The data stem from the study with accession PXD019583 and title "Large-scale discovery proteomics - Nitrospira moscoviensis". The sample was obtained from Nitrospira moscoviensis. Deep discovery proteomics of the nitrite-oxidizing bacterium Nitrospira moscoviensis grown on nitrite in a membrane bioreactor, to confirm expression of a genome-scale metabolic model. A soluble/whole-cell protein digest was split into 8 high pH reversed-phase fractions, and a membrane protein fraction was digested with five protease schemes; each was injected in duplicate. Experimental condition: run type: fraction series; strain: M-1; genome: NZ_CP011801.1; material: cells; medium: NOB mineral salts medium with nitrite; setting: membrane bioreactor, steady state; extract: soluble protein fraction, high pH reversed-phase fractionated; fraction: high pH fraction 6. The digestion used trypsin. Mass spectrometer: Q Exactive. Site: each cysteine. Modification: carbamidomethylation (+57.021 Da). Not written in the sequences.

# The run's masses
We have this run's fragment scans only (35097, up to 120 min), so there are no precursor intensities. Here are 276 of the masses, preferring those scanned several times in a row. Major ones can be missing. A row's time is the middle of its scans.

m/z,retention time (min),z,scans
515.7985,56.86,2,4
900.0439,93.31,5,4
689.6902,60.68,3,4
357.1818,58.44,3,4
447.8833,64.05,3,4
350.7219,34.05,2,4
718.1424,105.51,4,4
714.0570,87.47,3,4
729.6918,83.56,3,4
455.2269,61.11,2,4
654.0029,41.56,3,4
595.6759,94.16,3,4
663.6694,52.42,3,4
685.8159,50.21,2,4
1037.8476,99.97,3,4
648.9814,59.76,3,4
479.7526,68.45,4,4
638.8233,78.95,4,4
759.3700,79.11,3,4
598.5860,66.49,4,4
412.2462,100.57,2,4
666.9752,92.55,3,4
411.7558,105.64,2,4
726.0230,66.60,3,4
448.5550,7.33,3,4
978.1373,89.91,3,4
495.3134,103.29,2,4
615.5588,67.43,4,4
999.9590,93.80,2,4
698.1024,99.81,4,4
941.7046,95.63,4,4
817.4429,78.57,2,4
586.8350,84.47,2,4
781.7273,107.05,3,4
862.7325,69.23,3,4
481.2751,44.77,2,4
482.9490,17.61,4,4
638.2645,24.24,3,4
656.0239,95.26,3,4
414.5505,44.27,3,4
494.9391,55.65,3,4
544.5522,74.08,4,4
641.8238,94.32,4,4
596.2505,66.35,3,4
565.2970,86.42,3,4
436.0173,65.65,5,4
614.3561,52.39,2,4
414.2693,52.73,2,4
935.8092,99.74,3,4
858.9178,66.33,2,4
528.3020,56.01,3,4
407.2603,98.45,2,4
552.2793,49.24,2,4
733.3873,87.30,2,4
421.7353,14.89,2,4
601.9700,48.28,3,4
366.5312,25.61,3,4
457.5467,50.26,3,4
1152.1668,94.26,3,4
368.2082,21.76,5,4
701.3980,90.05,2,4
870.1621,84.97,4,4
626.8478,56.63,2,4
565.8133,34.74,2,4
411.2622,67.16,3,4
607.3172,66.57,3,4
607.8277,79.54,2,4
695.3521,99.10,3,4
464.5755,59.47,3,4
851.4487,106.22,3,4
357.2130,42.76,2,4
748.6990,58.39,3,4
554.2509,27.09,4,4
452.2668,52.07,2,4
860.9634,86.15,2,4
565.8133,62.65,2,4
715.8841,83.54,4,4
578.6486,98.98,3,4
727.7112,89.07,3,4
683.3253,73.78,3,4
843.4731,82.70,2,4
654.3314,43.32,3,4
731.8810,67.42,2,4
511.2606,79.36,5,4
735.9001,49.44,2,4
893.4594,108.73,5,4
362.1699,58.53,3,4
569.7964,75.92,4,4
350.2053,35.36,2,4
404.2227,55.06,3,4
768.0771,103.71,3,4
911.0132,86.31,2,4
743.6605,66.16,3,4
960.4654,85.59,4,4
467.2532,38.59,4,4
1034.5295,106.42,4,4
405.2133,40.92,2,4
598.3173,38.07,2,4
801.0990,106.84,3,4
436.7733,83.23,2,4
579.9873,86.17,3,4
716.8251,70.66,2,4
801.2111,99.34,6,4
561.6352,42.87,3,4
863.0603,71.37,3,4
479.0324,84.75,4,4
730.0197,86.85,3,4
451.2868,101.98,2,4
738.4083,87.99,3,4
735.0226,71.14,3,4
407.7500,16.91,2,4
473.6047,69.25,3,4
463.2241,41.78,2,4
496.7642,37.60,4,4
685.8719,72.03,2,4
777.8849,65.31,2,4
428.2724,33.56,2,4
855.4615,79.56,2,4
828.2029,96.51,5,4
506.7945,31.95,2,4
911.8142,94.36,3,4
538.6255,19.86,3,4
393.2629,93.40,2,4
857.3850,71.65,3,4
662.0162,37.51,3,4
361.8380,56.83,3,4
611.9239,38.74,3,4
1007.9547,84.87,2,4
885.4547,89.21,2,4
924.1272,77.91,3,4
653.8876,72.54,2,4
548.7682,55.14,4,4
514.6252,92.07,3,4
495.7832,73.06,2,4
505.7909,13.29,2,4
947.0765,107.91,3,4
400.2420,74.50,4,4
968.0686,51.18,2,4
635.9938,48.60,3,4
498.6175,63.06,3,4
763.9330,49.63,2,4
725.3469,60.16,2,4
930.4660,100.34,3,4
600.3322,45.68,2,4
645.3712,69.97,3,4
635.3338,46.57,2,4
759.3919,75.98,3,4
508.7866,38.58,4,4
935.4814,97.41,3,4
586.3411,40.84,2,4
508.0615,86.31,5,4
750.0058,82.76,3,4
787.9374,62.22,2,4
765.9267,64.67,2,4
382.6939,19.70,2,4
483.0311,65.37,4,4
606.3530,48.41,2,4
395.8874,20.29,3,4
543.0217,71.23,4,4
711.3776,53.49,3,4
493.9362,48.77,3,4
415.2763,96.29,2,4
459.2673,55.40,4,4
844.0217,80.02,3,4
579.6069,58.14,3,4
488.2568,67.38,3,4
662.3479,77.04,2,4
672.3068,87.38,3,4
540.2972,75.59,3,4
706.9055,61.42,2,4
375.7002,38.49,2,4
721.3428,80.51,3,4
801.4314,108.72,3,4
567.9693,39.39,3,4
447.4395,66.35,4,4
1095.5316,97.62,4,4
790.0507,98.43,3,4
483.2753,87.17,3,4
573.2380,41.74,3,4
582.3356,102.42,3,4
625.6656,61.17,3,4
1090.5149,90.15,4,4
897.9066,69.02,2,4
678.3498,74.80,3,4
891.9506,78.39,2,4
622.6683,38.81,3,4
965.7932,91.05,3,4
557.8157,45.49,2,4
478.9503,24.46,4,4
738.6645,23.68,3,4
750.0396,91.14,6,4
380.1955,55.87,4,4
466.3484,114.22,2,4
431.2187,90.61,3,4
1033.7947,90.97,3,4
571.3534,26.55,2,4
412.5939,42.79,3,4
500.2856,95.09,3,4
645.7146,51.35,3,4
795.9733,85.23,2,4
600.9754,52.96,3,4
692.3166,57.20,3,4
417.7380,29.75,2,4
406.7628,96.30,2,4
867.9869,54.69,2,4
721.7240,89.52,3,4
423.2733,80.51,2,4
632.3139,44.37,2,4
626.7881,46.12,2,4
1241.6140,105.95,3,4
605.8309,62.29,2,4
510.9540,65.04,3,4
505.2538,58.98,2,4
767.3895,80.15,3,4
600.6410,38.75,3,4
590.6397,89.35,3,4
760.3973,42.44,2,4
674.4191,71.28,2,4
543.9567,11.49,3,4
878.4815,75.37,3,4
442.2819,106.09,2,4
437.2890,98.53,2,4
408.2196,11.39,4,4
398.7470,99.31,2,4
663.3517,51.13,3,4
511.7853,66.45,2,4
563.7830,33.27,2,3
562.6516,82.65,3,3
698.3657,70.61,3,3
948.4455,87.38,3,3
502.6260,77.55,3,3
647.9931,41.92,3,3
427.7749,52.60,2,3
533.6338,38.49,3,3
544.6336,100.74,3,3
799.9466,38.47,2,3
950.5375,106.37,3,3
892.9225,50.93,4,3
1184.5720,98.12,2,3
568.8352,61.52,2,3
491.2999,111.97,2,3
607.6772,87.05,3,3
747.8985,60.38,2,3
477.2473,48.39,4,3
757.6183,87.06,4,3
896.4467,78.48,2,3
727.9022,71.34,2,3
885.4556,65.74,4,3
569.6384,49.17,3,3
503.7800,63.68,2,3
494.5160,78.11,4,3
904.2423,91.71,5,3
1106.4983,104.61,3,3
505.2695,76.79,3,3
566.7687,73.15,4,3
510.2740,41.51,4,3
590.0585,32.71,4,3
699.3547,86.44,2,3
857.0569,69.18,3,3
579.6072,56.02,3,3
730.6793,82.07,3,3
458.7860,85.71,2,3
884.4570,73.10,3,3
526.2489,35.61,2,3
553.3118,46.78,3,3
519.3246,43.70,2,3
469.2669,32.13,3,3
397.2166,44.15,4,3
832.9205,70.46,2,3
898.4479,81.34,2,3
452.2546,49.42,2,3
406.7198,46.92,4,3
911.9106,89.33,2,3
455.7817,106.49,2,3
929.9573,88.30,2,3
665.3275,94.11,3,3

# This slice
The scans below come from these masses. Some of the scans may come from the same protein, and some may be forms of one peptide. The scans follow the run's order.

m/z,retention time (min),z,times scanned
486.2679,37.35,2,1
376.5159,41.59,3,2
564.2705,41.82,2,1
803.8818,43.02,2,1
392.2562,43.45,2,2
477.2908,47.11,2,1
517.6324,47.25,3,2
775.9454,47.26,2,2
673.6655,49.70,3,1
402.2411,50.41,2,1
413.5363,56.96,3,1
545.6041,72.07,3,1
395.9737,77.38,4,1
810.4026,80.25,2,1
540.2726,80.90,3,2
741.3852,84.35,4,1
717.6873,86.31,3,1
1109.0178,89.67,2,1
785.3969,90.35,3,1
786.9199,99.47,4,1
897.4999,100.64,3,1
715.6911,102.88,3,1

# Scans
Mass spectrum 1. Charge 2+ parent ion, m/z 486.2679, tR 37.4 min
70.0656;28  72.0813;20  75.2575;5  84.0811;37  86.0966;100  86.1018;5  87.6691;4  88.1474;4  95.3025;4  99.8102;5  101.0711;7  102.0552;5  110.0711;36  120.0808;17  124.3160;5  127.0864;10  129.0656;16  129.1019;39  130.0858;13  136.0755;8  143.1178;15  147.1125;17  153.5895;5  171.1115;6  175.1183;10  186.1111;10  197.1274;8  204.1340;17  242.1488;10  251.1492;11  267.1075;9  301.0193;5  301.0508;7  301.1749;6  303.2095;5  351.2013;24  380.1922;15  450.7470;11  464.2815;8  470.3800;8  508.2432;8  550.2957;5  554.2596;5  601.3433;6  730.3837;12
Fragment annotation: y(1) 147.11, y(2) 204.13, y(3) 351.20, y(4) 464.28, y(5) 601.34, y(5)++ 301.17, y(6) 730.38, y(8)++ 450.75, b(2) 129.07, b(3) 242.15, b(5) 508.24, y(1)-H2O 129.10, y(1)-NH3 130.09, a(2) 101.07, internal GL-CO 143.12, internal GL 171.11, internal HI 251.15, internal EH 267.11, internal LEH 380.19, K-NH3 immonium 84.08, L/I immonium 86.10, E immonium 102.06, H immonium 110.07, F immonium 120.08
First choice: AGLEHIFGK, probability 99%
Source protein: Nucleoside triphosphate pyrophosphohydrolase (mazG, A0A0K2G994)

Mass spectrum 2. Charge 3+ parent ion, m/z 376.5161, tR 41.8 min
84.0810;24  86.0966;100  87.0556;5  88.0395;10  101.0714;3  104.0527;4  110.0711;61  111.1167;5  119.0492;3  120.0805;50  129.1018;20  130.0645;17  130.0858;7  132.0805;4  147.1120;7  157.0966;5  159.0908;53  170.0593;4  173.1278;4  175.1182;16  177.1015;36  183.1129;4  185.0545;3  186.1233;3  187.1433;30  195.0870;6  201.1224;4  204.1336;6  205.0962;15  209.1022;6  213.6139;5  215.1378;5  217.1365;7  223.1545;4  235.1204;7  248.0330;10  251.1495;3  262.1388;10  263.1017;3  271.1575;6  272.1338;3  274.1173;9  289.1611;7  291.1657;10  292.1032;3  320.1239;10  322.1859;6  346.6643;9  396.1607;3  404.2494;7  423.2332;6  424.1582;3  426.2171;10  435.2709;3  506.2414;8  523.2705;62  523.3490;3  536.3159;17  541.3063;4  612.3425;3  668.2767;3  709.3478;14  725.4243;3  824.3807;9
Fragment annotation: y(1) 175.12, y(2) 289.16, y(3) 426.22, y(3)++ 213.61, y(4) 523.27, y(4)++ 262.14, y(5) 709.35, y(6) 824.38, b(2) 157.10, y(2)-NH3 272.13, y(4)-NH3 506.24, y(5)-NH3++ 346.66, a(2) 129.10, internal GF-CO 177.10, internal GF 205.10, internal FD 263.10, internal GFD 320.12, N immonium 87.06, D immonium 88.04, H immonium 110.07, F immonium 120.08, W immonium 159.09
First choice: VGFDWPHNR, probability 99%
Source protein: Nucleoside triphosphate pyrophosphohydrolase (mazG, A0A0K2G994)
Further peaks fit a co-eluting peptide: LDNGHMILAHISGK, 4+, precursor 377.20. Ions: y(1) 147.11, y(2) 204.13, y(3) 291.17, y(4) 404.25, y(5) 541.31, y(6) 612.34, b(6) 668.28, y(7) 725.42

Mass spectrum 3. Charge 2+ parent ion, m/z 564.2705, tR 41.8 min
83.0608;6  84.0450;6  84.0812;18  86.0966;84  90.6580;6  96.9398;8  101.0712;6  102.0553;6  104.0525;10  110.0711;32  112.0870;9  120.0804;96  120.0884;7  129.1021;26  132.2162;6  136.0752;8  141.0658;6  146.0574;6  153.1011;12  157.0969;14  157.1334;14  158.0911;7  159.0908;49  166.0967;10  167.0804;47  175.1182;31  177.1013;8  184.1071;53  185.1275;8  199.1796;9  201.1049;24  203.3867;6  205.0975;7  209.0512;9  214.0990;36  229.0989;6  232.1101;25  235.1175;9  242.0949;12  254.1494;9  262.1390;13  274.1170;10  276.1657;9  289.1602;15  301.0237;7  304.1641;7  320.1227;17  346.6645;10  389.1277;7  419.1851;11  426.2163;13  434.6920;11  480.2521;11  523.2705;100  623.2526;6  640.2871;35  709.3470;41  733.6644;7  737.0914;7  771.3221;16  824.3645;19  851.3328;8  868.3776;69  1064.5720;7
The same neutral mass as scan 2, at another charge and at about the same time. The peaks in common include that scan's b(2), y(1), y(2), y(3), y(4), y(4)++, y(5) and y(6).
Fragment annotation: y(1) 175.12, y(2) 289.16, y(3) 426.22, y(4) 523.27, y(4)++ 262.14, y(5) 709.35, y(6) 824.36, b(2) 157.10, b(3) 304.16, b(4) 419.19, y(1)-NH3 158.09, y(5)-NH3++ 346.66, a(2) 129.10, a(3) 276.17, internal GF-CO 177.10, internal GF 205.10, internal PH 235.12, internal GFD 320.12, H immonium 110.07, R-NH3 immonium 112.09, F immonium 120.08, W immonium 159.09
First choice: VGFDWPHNR, probability 99%
Source protein: Nucleoside triphosphate pyrophosphohydrolase (mazG, A0A0K2G994)
Further peaks fit a co-eluting peptide: QMPMCGFTR, 2+, precursor 564.24. Ions: y(4) 480.25, y(5) 640.29, y(6) 771.32, y(7) 868.38

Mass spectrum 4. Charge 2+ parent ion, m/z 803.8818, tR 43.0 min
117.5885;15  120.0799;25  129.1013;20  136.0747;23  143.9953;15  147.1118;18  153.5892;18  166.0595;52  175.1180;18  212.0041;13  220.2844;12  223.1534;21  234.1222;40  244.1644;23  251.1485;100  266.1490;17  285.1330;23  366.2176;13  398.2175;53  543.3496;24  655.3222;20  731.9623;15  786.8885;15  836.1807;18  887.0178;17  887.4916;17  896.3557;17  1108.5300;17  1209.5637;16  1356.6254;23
Fragment annotation: y(1) 147.11, y(2) 244.16, y(8) 896.36, y(11) 1209.56, y(12) 1356.63, b(2) 251.15, b(3) 398.22, y(1)-H2O 129.10, a(2) 223.15, internal HF 285.13, F immonium 120.08
First choice: IHFTIVCASSSCPK, probability 90%
Source protein: DUF547 domain-containing protein (NITMOv2_1014, A0A0K2G905)

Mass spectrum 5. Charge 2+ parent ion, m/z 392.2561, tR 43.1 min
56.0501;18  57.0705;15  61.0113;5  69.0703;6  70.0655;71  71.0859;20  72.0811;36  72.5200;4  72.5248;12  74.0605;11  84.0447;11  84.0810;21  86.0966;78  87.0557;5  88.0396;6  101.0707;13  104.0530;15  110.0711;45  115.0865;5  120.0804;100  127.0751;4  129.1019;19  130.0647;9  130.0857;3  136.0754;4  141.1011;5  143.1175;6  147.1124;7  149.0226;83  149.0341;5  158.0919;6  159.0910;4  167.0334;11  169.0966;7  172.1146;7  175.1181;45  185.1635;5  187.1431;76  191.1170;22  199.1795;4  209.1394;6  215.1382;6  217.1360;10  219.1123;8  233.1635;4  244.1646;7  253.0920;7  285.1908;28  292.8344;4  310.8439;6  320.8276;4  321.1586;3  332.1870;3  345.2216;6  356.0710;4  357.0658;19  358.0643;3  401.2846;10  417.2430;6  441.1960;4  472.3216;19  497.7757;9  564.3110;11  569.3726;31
Fragment annotation: y(1) 175.12, y(3) 401.28, y(4) 472.32, y(5) 569.37, y(5)++ 285.19, b(2) 215.14, y(1)-NH3 158.09, a(1) 74.06, a(2) 187.14, P immonium 70.07, L/I immonium 86.10
First choice: TLPALLR, probability 95%
Source protein: Nucleoside triphosphate pyrophosphohydrolase (mazG, A0A0K2G994)

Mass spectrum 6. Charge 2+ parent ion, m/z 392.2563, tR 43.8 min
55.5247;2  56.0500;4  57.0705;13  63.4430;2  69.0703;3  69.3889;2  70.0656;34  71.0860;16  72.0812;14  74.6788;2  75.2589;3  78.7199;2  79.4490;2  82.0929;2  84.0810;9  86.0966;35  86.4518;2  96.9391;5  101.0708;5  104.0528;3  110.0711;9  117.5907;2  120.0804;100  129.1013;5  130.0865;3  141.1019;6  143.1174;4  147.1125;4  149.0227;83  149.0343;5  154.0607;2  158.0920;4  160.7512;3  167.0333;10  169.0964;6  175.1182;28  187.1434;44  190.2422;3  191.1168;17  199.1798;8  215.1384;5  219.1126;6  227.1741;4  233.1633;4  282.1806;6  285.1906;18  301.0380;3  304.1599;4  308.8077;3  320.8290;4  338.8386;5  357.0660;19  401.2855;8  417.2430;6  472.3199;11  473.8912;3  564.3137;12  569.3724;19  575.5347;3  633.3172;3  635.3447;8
The same precursor as scan 5. Shared peaks include that scan's b(2), y(1), y(3), y(4), y(5) and y(5)++.
Fragment annotation: y(1) 175.12, y(3) 401.29, y(4) 472.32, y(5) 569.37, y(5)++ 285.19, b(2) 215.14, y(1)-NH3 158.09, a(2) 187.14, internal LPA 282.18, P immonium 70.07, L/I immonium 86.10
First choice: TLPALLR, probability 90%
Source protein: Nucleoside triphosphate pyrophosphohydrolase (mazG, A0A0K2G994)

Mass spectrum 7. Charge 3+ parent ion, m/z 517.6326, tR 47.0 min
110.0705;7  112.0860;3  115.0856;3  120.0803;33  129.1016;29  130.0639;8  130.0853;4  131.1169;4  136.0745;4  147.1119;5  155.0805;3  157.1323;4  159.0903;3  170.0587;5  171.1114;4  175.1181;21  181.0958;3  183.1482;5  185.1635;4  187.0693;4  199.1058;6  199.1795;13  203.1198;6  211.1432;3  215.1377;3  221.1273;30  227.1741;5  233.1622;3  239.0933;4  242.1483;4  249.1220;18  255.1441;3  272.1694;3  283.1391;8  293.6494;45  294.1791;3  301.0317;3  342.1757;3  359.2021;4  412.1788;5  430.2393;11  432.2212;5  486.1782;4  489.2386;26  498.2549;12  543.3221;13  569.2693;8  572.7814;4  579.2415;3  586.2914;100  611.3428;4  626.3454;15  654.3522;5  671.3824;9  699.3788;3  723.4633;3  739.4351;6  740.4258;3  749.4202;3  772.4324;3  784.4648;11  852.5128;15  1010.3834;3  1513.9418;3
Fragment annotation: y(1) 175.12, y(3) 432.22, y(4) 489.24, y(5) 586.29, y(5)++ 293.65, y(6) 699.38, b(2) 227.17, b(8) 852.51, y(5)-NH3 569.27, y(12)-NH3++ 654.35, a(2) 199.18, internal PG 155.08, internal LG 171.11, internal PT-H2O 181.10, internal IP-CO 183.15, internal GE 187.07, internal PT 199.11, internal IP 211.14, internal TL 215.14, internal PGQ 283.14, internal PGQE 412.18, internal PTLGE 498.25, R-NH3 immonium 112.09
First choice: ILKPTLGEIPGQER, probability 99%
Source protein: Precorrin-2 C(20)-methyltransferase (cobI, A0A0K2GAM2)
Further peaks fit a co-eluting peptide: TFIQLAPSR, 2+, precursor 516.79. Ions: b(2) 249.12, y(3) 359.20, y(4) 430.24, y(5) 543.32, y(6) 671.38, y(7) 784.46

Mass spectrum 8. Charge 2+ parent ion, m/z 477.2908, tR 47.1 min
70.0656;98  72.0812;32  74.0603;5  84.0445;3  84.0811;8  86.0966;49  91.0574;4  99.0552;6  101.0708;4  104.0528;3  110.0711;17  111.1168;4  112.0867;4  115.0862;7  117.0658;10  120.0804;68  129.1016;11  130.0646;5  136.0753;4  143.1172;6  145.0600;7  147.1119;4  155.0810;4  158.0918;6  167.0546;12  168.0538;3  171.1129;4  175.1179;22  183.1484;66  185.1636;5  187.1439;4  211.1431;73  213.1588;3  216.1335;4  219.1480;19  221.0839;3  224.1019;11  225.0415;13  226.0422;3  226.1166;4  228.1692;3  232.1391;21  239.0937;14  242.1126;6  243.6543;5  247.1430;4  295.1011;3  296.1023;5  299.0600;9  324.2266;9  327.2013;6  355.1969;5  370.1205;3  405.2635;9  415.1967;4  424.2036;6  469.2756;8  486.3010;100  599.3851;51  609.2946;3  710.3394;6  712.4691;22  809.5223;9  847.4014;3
Fragment annotation: y(1) 175.12, y(4) 486.30, y(4)++ 243.65, y(5) 599.39, y(6) 712.47, y(7) 809.52, y(7)++ 405.26, b(2) 145.06, b(3) 242.11, b(4) 355.20, y(1)-NH3 158.09, y(4)-NH3 469.28, b(3)-H2O 224.10, a(2) 117.07, a(4) 327.20, internal PL-CO 183.15, internal PL 211.14, internal PLL 324.23, P immonium 70.07, T immonium 74.06, L/I immonium 86.10, R-NH3 immonium 112.09
First choice: GSPLLPLTR, probability 99%
Source protein: Putative 23S rRNA methyltransferase RlmB (NITMOv2_3165, A0A0K2GFD9)

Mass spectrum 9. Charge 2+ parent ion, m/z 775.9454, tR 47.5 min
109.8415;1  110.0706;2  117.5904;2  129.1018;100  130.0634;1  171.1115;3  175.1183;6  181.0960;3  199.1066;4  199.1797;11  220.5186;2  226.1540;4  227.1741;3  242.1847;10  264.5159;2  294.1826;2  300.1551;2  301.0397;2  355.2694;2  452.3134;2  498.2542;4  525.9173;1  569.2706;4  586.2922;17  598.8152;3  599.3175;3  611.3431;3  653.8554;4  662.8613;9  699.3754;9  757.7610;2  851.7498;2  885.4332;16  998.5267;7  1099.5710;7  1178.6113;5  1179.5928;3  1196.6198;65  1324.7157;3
Same neutral mass as scan 7, at another charge and at about the same time. The peaks in common include that scan's b(2), y(1), y(5) and y(6).
Fragment annotation: y(1) 175.12, y(5) 586.29, y(6) 699.38, y(8) 885.43, y(9) 998.53, y(10) 1099.57, y(11) 1196.62, y(11)++ 598.82, y(12) 1324.72, y(12)++ 662.86, b(2) 227.17, b(3) 355.27, y(5)-NH3 569.27, y(11)-H2O 1178.61, y(11)-NH3 1179.59, y(12)-H2O++ 653.86, a(2) 199.18, internal LG 171.11, internal PT-H2O 181.10, internal PT 199.11, internal KP 226.15, internal LK 242.18, internal LGE 300.16, internal PTLGE 498.25, y(11)++ isotope 599.32
First choice: ILKPTLGEIPGQER, probability 99%
Source protein: Precorrin-2 C(20)-methyltransferase (cobI, A0A0K2GAM2)

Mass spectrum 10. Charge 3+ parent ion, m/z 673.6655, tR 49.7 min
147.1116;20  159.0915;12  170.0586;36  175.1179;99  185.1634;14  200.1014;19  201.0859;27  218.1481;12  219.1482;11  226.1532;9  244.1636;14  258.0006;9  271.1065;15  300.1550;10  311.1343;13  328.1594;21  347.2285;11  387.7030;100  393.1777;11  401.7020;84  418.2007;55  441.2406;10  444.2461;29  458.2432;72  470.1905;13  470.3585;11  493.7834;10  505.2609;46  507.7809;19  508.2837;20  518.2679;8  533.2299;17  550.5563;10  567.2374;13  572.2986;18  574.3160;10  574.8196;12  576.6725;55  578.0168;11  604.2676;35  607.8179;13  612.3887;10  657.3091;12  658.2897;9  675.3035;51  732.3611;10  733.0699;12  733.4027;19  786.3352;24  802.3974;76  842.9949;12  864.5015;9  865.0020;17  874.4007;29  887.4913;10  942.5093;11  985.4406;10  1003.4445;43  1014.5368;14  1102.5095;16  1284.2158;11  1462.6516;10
Fragment annotation: y(1) 175.12, y(3) 418.20, y(4) 533.23, y(5) 604.27, y(6) 675.30, y(8) 874.40, y(9) 1003.44, y(10) 1102.51, b(4) 518.27, b(6) 802.40, b(6)++ 401.70, b(7)++ 458.24, b(8)++ 507.78, b(9)++ 572.30, b(10)++ 607.82, y(7)-NH3 786.34, y(7)-H2O++ 393.18, y(9)-H2O 985.44, a(2) 219.15, internal AQ 200.10, internal EA 201.09, internal VEA 300.16, b(8)++ isotope 508.28
First choice: FVDRFHLVEAQAADQDR via the M+2 peak, probability 99%
Source protein: Nucleoside triphosphate pyrophosphohydrolase (mazG, A0A0K2G994)

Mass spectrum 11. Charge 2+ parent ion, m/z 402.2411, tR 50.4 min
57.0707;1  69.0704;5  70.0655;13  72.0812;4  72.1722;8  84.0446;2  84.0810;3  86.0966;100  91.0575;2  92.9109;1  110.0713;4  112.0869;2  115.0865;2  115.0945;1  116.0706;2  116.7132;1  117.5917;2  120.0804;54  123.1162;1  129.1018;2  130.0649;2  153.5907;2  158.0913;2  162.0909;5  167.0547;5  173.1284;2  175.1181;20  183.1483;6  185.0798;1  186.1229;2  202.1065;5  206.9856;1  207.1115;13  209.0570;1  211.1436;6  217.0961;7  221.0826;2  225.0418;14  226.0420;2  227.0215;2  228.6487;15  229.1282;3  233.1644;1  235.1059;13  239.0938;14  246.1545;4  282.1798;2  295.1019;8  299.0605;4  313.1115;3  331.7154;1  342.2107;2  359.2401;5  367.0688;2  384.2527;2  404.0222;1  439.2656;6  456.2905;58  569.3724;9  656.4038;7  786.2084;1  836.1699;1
Fragment annotation: y(1) 175.12, y(2) 246.15, y(3) 359.24, y(4) 456.29, y(4)++ 228.65, y(5) 569.37, y(6) 656.40, b(2) 235.11, y(1)-NH3 158.09, y(2)-NH3 229.13, y(3)-NH3 342.21, y(4)-NH3 439.27, b(2)-H2O 217.10, a(2) 207.11, internal IP-CO 183.15, internal IP 211.14, internal PLA 282.18, P immonium 70.07, L/I immonium 86.10, R-NH3 immonium 112.09, F immonium 120.08
First choice: FSIPLAR, probability 99%
Source protein: Putative 23S rRNA methyltransferase RlmB (NITMOv2_3165, A0A0K2GFD9)

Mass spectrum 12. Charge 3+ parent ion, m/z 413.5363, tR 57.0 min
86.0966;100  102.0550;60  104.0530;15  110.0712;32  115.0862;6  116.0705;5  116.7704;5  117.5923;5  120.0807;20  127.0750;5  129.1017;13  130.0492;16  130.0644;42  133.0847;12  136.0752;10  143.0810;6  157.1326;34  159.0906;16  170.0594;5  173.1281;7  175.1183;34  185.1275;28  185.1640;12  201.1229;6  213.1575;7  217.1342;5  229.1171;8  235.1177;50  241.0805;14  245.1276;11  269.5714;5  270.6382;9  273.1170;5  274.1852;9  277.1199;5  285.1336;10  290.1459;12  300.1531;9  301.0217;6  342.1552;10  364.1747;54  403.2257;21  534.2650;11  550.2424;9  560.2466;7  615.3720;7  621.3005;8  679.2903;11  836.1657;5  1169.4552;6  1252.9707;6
Fragment annotation: y(1) 175.12, y(2) 290.15, y(3) 403.23, y(4) 534.27, y(5) 621.30, b(2) 285.13, b(3) 342.16, y(2)-NH3 273.12, L/I immonium 86.10, M immonium 104.05, H immonium 110.07, F immonium 120.08, Y immonium 136.08
First choice: FHGYLSMLDR, probability 99%
Source protein: DUF547 domain-containing protein (NITMOv2_1014, A0A0K2G905)

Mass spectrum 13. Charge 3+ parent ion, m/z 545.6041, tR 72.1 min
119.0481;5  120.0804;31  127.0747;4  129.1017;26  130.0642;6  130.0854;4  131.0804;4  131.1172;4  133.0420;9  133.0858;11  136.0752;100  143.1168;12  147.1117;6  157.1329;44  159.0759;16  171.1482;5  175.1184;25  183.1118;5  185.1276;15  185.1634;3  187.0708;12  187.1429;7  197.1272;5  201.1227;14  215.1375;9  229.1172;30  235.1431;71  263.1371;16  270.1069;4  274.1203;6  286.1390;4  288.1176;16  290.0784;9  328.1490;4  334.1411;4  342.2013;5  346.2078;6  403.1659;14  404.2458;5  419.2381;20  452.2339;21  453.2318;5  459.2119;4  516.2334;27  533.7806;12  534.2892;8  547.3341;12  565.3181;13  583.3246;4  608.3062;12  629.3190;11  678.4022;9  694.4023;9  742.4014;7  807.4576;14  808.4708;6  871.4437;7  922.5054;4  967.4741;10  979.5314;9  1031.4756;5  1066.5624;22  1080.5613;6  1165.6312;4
Fragment annotation: y(1) 175.12, y(3) 459.21, y(4) 516.23, y(5) 629.32, y(6) 742.40, y(7) 871.44, y(8) 1031.48, b(2) 263.14, y(4)-CH4SO 452.23, y(5)-CH4SO 565.32, y(6)-CH4SO 678.40, y(8)-CH4SO 967.47, y(9)-CH4SO 1080.56, a(2) 235.14, internal VEL 342.20, internal ELC 403.17, C(cam) immonium 133.04, Y immonium 136.08
First choice: YVVELCELIGM(+15.99)HR, probability 99%
Source protein: S-adenosylmethionine decarboxylase (NITMOv2_0590, A0A0K2G7S7)
Further peaks fit a co-eluting peptide: ALTGEVSGDLFKPFR, 3+, precursor 546.29. Ions: b(2) 185.13, y(3) 419.24, y(4) 547.33, y(5) 694.40, y(8) 979.53, y(9) 1066.56, y(10) 1165.63

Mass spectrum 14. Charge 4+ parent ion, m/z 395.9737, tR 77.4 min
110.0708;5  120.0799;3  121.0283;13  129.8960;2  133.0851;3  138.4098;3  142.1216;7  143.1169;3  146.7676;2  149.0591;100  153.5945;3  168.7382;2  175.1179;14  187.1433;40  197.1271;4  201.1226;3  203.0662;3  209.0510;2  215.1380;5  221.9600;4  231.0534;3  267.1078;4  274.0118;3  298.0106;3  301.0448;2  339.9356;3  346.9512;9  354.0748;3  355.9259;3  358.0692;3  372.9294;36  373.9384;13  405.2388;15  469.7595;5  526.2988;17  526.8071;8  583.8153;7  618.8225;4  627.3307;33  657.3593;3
Fragment annotation: y(1) 175.12, y(6)++ 405.24, y(7)++ 469.76, y(8)++ 526.30, y(9)++ 583.82, y(10)++ 627.33, b(2) 215.14, y(10)-NH3++ 618.82, b(2)-H2O 197.13, a(2) 187.14, H immonium 110.07
First choice: ITLSDLEHEVLRR, probability 99%
Source protein: DUF547 domain-containing protein (NITMOv2_1014, A0A0K2G905)

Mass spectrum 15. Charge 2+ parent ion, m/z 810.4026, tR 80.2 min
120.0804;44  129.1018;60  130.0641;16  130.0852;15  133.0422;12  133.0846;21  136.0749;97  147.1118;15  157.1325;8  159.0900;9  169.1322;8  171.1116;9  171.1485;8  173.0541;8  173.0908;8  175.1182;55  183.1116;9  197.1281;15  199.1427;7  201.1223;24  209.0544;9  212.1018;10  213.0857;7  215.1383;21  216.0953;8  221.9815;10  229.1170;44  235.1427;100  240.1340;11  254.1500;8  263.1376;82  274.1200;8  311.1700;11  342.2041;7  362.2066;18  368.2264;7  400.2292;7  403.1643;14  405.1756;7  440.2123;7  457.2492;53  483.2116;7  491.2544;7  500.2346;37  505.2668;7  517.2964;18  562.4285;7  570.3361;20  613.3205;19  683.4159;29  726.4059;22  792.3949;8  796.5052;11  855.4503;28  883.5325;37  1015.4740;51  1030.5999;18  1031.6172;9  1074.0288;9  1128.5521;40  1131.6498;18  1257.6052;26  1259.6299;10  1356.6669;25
Fragment annotation: y(1) 175.12, y(4) 500.23, y(5) 613.32, y(6) 726.41, y(7) 855.45, y(8) 1015.47, y(9) 1128.55, y(10) 1257.61, y(11) 1356.67, b(2) 263.14, b(3) 362.21, b(4) 491.25, y(4)-NH3 483.21, a(2) 235.14, internal IG 171.11, internal VV-CO 171.15, internal VV 199.14, internal VE-CO 201.12, internal VE 229.12, internal LC 274.12, internal ELC 403.16, C(cam) immonium 133.04, Y immonium 136.07
First choice: YVVELCELIGMHR via the M+1 peak, probability 99%
Source protein: S-adenosylmethionine decarboxylase (NITMOv2_0590, A0A0K2G7S7)

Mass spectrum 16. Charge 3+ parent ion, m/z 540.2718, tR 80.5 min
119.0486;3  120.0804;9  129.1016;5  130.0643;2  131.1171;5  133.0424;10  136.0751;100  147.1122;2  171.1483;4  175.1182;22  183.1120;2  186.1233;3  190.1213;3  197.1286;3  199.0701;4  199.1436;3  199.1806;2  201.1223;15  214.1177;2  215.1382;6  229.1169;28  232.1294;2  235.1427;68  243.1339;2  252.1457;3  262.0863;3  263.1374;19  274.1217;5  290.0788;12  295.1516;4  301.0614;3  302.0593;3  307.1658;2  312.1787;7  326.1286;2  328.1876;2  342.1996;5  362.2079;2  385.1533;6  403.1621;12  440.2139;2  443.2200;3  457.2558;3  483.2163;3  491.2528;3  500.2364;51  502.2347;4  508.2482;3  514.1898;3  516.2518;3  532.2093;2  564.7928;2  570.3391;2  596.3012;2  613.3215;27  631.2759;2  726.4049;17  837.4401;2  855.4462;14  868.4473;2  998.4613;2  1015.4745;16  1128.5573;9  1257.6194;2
Compared with scan 13, the neutral mass is about 16.00 Da lighter. Shared peaks include that scan's b(2) and y(1). Moved by the same mass: that scan's y(3) to 443.22, y(4) to 500.24, y(5) to 613.32, y(6) to 726.40, y(7) to 855.45.
Fragment annotation: y(1) 175.12, y(2) 312.18, y(3) 443.22, y(4) 500.24, y(5) 613.32, y(5)++ 307.17, y(6) 726.40, y(7) 855.45, y(8) 1015.47, y(8)++ 508.25, y(9) 1128.56, y(9)++ 564.79, y(10) 1257.62, b(2) 263.14, b(3) 362.21, b(4) 491.25, y(2)-NH3 295.15, y(4)-NH3 483.22, y(5)-NH3 596.30, y(7)-H2O 837.44, y(8)-NH3 998.46, a(2) 235.14, internal VV-CO 171.15, internal VV 199.14, internal VE-CO 201.12, internal EL-CO 215.14, internal VE 229.12, internal EL 243.13, internal CE-CO 262.09, internal LC 274.12, internal CE 290.08, internal GMH 326.13, internal VVE 328.19, internal VEL 342.20, internal ELC-H2O 385.15, internal ELC 403.16, internal VELC 502.23, internal LCEL 516.25, internal ELCE 532.21, C(cam) immonium 133.04, Y immonium 136.08
First choice: YVVELCELIGMHR, probability 99%
Source protein: S-adenosylmethionine decarboxylase (NITMOv2_0590, A0A0K2G7S7)

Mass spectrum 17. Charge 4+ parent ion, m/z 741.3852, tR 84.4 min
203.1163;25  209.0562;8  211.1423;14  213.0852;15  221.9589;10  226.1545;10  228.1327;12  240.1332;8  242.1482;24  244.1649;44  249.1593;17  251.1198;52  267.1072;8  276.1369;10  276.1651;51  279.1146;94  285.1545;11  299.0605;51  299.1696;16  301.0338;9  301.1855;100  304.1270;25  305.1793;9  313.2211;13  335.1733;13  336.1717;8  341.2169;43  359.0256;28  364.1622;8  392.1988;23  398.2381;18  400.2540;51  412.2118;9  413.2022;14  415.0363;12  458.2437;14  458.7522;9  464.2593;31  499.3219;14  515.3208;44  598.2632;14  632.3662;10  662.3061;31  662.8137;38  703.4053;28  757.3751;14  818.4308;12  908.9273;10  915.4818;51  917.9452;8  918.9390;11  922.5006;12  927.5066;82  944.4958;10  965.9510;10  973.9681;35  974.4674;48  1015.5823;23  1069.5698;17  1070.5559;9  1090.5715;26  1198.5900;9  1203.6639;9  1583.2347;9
Fragment annotation: y(6) 632.37, y(7) 703.41, y(8) 818.43, y(9) 915.48, y(9)++ 458.24, b(14)++ 757.38, b(17)++ 917.95, b(17)-H2O++ 908.93
First choice: IKDLGTFEAHGCAIYSAVLPDAGTVSLR via the M+1 peak, probability 60%
Source protein: Putative 23S rRNA methyltransferase RlmB (NITMOv2_3165, A0A0K2GFD9), if the peptide is right

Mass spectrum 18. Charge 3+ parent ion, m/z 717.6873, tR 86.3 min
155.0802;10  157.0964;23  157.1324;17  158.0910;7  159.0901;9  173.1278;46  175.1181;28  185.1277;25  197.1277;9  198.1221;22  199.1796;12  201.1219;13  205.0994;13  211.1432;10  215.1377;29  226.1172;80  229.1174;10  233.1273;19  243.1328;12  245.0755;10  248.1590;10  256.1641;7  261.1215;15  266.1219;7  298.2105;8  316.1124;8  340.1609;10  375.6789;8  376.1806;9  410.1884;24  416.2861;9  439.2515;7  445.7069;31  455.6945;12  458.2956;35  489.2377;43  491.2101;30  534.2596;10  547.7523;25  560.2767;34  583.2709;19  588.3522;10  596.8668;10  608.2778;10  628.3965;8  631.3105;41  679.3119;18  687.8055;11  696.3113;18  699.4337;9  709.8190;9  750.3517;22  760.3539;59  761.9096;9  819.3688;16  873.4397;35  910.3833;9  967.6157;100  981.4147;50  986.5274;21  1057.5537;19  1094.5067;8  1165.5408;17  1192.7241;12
Fragment annotation: y(1) 175.12, y(4) 489.24, y(5) 560.28, y(6) 631.31, y(7) 760.35, y(8) 873.44, y(9) 986.53, y(10) 1057.55, b(2) 266.12, b(5) 608.28, b(6) 679.31, b(6)++ 340.16, b(7) 750.35, b(7)++ 375.68, b(8) 910.38, b(8)++ 455.69, b(9) 981.41, b(9)++ 491.21, b(10) 1094.51, b(10)++ 547.75, b(11) 1165.54, b(11)++ 583.27, y(1)-NH3 158.09, internal AL-CO 157.13, internal AL 185.13, internal LD-CO 201.12, internal LE-CO 215.14, internal LD 229.12, internal LE 243.13, internal ALA 256.16, internal LAL 298.21
First choice: HQLDNAACALALLEAAGQER, probability 99%
Source protein: Dihydrofolate synthase/folylpolyglutamate synthase (folC, A0A0K2GAG2)

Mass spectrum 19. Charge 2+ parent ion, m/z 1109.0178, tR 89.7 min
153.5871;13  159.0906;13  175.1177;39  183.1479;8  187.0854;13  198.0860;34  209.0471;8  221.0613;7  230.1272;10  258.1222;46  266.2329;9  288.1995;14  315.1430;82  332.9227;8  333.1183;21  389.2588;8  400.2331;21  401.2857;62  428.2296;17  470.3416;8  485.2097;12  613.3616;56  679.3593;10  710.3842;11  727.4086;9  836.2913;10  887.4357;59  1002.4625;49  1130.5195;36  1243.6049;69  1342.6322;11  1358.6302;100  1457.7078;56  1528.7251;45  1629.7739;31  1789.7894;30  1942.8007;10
Fragment annotation: y(1) 175.12, y(2) 288.20, y(3) 401.29, y(5) 613.36, y(6) 727.41, y(7) 887.44, y(8) 1002.46, y(9) 1130.52, y(10) 1243.60, y(11) 1358.63, y(12) 1457.71, y(13) 1528.73, y(14) 1629.77, y(15) 1789.79, b(2) 258.12, b(3) 315.14, b(4) 428.23, y(6)-NH3 710.38, a(2) 230.13, a(4) 400.23, internal CTA 333.12, W immonium 159.09
First choice: AWGLCTAVDLQDCNPDLIR, probability 99%
Source protein: S-adenosylmethionine decarboxylase (NITMOv2_0590, A0A0K2G7S7)

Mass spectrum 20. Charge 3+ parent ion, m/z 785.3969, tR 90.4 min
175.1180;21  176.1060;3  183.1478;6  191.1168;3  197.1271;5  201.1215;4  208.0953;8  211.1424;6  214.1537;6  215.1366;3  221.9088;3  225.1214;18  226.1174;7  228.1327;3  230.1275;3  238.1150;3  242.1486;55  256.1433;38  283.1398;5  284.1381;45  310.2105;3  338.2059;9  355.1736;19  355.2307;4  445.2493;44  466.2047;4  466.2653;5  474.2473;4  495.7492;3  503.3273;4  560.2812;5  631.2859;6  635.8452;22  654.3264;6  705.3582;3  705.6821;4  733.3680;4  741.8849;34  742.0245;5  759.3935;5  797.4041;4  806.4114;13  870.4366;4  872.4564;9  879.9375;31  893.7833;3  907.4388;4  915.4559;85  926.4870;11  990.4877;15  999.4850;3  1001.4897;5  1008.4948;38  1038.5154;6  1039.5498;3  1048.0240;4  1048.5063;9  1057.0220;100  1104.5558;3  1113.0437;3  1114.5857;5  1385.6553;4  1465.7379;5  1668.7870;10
Fragment annotation: y(1) 175.12, y(4) 445.25, y(5) 560.28, y(8) 872.46, y(9) 1001.49, y(10) 1114.59, y(11)++ 635.85, y(14)++ 806.41, y(15)++ 879.94, y(16)++ 915.46, y(17)++ 1008.49, y(18)++ 1057.02, b(2) 242.15, y(14)-H2O++ 797.40, y(17)-H2O++ 999.49, y(18)-H2O++ 1048.02, y(18)-NH3++ 1048.51, b(2)-NH3 225.12, a(2) 214.15, internal QP 226.12, internal PW-CO 256.14, internal PW 284.14, internal PWA 355.17, internal PWAFE 631.29
First choice: LQPWAFEPDRLEAQLDQAAR, probability 99%
Source protein: DUF547 domain-containing protein (NITMOv2_1014, A0A0K2G905)

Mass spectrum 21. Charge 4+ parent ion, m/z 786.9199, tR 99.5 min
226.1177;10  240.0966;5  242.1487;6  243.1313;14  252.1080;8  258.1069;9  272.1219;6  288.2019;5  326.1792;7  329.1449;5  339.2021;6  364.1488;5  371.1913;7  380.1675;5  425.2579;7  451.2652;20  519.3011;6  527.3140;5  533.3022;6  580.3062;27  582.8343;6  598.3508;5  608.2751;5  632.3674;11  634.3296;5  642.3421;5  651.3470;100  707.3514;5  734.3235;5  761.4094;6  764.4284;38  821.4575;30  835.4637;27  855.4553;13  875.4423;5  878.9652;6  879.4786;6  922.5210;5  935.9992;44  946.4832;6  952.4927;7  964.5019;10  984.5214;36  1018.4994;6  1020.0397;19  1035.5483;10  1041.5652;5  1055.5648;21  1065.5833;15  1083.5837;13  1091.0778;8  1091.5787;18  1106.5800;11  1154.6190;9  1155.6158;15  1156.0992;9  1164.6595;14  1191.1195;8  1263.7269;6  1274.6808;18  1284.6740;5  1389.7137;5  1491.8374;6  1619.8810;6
Fragment annotation: y(2) 288.20, y(3) 451.27, y(4) 580.31, y(5) 651.35, y(5)++ 326.18, y(6) 764.43, y(7) 835.46, y(8) 964.50, y(9) 1035.55, y(10) 1106.58, y(12) 1274.68, b(2) 243.13, b(7) 855.46, b(8) 952.49, b(9) 1065.58, b(9)++ 533.30, b(10) 1164.66, b(10)++ 582.83, b(11) 1263.73, b(11)++ 632.37, b(13) 1491.84, b(15) 1619.88, b(17)++ 936.00, b(18)++ 984.52, b(19)++ 1020.04, b(20)++ 1055.56, b(21)++ 1091.08, b(22)++ 1155.62, b(23)++ 1191.12, y(8)-H2O 946.48, internal HN 252.11, internal AAE 272.12, internal AEY 364.15, internal GAHN 380.17, b(21)++ isotope 1091.58
First choice: LEVIERDPLVVLDGAHNPAAAEALAEYLR, probability 99%
Source protein: Dihydrofolate synthase/folylpolyglutamate synthase (folC, A0A0K2GAG2)

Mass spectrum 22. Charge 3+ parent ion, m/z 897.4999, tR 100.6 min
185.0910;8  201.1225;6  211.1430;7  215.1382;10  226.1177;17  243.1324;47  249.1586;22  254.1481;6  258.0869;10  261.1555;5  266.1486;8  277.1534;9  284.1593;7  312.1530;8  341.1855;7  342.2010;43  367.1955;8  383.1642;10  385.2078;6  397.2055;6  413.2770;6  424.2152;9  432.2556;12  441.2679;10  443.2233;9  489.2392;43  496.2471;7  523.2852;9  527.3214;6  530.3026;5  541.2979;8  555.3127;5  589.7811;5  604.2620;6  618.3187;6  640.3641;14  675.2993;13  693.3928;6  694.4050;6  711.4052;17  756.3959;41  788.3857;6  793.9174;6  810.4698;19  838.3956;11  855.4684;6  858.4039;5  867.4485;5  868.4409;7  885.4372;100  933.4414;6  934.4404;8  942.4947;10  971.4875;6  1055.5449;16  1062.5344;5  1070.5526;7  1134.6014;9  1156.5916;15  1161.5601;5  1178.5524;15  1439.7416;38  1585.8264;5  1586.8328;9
Fragment annotation: y(4) 489.24, y(5) 604.26, y(6) 675.30, y(7) 788.39, y(8) 885.44, y(8)++ 443.22, y(10) 1055.54, y(11) 1156.59, y(14) 1439.74, b(2) 243.13, b(3) 342.20, b(4) 441.27, b(7) 694.41, a(2) 215.14, a(4) 413.28, internal PS 185.09, internal SI 201.12, internal IP 211.14, internal VPG 254.15, internal VPS-H2O 266.15, internal VPS 284.16, internal PSVT 385.21, internal PLAD 397.21, internal PGVSSI 541.30, internal PSVTGI 555.31
First choice: IEVVPGVSSIVAVPSVTGIPLADGQER via the M+1 peak, probability 90%
Source protein: Precorrin-2 C(20)-methyltransferase (cobI, A0A0K2GAM2)

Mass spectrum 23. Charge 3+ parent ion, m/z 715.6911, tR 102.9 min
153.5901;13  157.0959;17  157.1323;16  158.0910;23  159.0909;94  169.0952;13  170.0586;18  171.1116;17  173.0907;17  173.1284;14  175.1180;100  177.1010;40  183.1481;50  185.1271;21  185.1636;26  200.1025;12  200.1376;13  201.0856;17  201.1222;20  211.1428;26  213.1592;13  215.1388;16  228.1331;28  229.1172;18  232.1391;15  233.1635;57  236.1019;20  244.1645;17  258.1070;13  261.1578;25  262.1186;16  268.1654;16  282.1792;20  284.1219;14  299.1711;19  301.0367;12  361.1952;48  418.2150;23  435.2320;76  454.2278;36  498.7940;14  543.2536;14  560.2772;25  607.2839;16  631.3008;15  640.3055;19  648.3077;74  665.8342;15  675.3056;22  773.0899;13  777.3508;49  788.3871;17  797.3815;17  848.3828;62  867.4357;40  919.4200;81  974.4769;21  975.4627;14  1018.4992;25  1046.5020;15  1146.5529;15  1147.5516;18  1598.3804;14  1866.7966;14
Fragment annotation: y(1) 175.12, y(2) 361.20, y(5) 648.31, y(6) 777.35, y(7) 848.38, y(8) 919.42, y(9) 1018.50, y(11) 1146.55, b(2) 261.16, y(1)-NH3 158.09, a(2) 233.16, internal VGA 228.13, internal AEG 258.11, internal PLA 282.18, internal GAVA 299.17, internal PLAGD 454.23, internal PLAGDW 640.31, W immonium 159.09, y(11) isotope 1147.55
First choice: FLPLAGDWVGAVAAEGTEWR, probability 90%
Source protein: Putative 4'-phosphopantetheinyl transferase HetI (NITMOv2_2460, A0A0K2GD50)

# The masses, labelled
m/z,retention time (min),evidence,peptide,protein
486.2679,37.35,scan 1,AGLEHIFGK,mazG
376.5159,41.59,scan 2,VGFDWPHNR,mazG
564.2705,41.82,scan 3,VGFDWPHNR,mazG
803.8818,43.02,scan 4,IHFTIVCASSSCPK,DUF547 domain-containing protein (A0A0K2G905)
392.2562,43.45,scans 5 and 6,TLPALLR,mazG
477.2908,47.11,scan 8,GSPLLPLTR,Putative 23S rRNA methyltransferase RlmB (A0A0K2GFD9)
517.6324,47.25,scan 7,ILKPTLGEIPGQER,cobI
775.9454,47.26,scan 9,ILKPTLGEIPGQER,cobI
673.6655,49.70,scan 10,FVDRFHLVEAQAADQDR via the M+2 peak,mazG
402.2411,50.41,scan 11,FSIPLAR,Putative 23S rRNA methyltransferase RlmB (A0A0K2GFD9)
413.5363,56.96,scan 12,FHGYLSMLDR,DUF547 domain-containing protein (A0A0K2G905)
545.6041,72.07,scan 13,YVVELCELIGM(+15.99)HR,S-adenosylmethionine decarboxylase (A0A0K2G7S7)
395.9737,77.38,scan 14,ITLSDLEHEVLRR,DUF547 domain-containing protein (A0A0K2G905)
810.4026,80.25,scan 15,YVVELCELIGMHR via the M+1 peak,S-adenosylmethionine decarboxylase (A0A0K2G7S7)
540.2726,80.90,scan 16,YVVELCELIGMHR,S-adenosylmethionine decarboxylase (A0A0K2G7S7)
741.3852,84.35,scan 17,IKDLGTFEAHGCAIYSAVLPDAGTVSLR via the M+1 peak (uncertain),"Putative 23S rRNA methyltransferase RlmB (A0A0K2GFD9), if the peptide is right"
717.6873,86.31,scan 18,HQLDNAACALALLEAAGQER,folC
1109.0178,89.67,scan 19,AWGLCTAVDLQDCNPDLIR,S-adenosylmethionine decarboxylase (A0A0K2G7S7)
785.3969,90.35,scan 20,LQPWAFEPDRLEAQLDQAAR,DUF547 domain-containing protein (A0A0K2G905)
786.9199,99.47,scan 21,LEVIERDPLVVLDGAHNPAAAEALAEYLR,folC
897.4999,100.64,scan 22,IEVVPGVSSIVAVPSVTGIPLADGQER via the M+1 peak,cobI
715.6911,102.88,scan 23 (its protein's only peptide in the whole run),FLPLAGDWVGAVAAEGTEWR,Putative 4'-phosphopantetheinyl transferase HetI (A0A0K2GD50) (rests on one peptide)

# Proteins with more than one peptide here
- Scans 1, 2, 3, 5, 6 and 10: 4 peptides of Nucleoside triphosphate pyrophosphohydrolase (mazG, A0A0K2G994). These scans cover residues 141-147, 158-175 and 240-256 of its 298 residues.
- Scans 4, 12, 14 and 20: 4 peptides of DUF547 domain-containing protein (NITMOv2_1014, A0A0K2G905). These scans cover residues 81-90, 146-158 and 165-198 of its 283 residues.
- Scans 7, 9 and 22: 2 peptides of Precorrin-2 C(20)-methyltransferase (cobI, A0A0K2GAM2). These scans cover residues 49-62 and 127-153 of its 260 residues.
- Scans 8 and 11: 2 peptides of Putative 23S rRNA methyltransferase RlmB (NITMOv2_3165, A0A0K2GFD9). These scans cover residues 2-10 and 237-243 of its 267 residues. Scan 17 may belong here too.
- Scans 13, 15, 16 and 19: 2 peptides of S-adenosylmethionine decarboxylase (NITMOv2_0590, A0A0K2G7S7). These scans cover residues 33-51 and 59-71 of its 146 residues.
- Scans 18 and 21: 2 peptides of Dihydrofolate synthase/folylpolyglutamate synthase (folC, A0A0K2GAG2). These scans cover residues 252-271 and 292-320 of its 433 residues.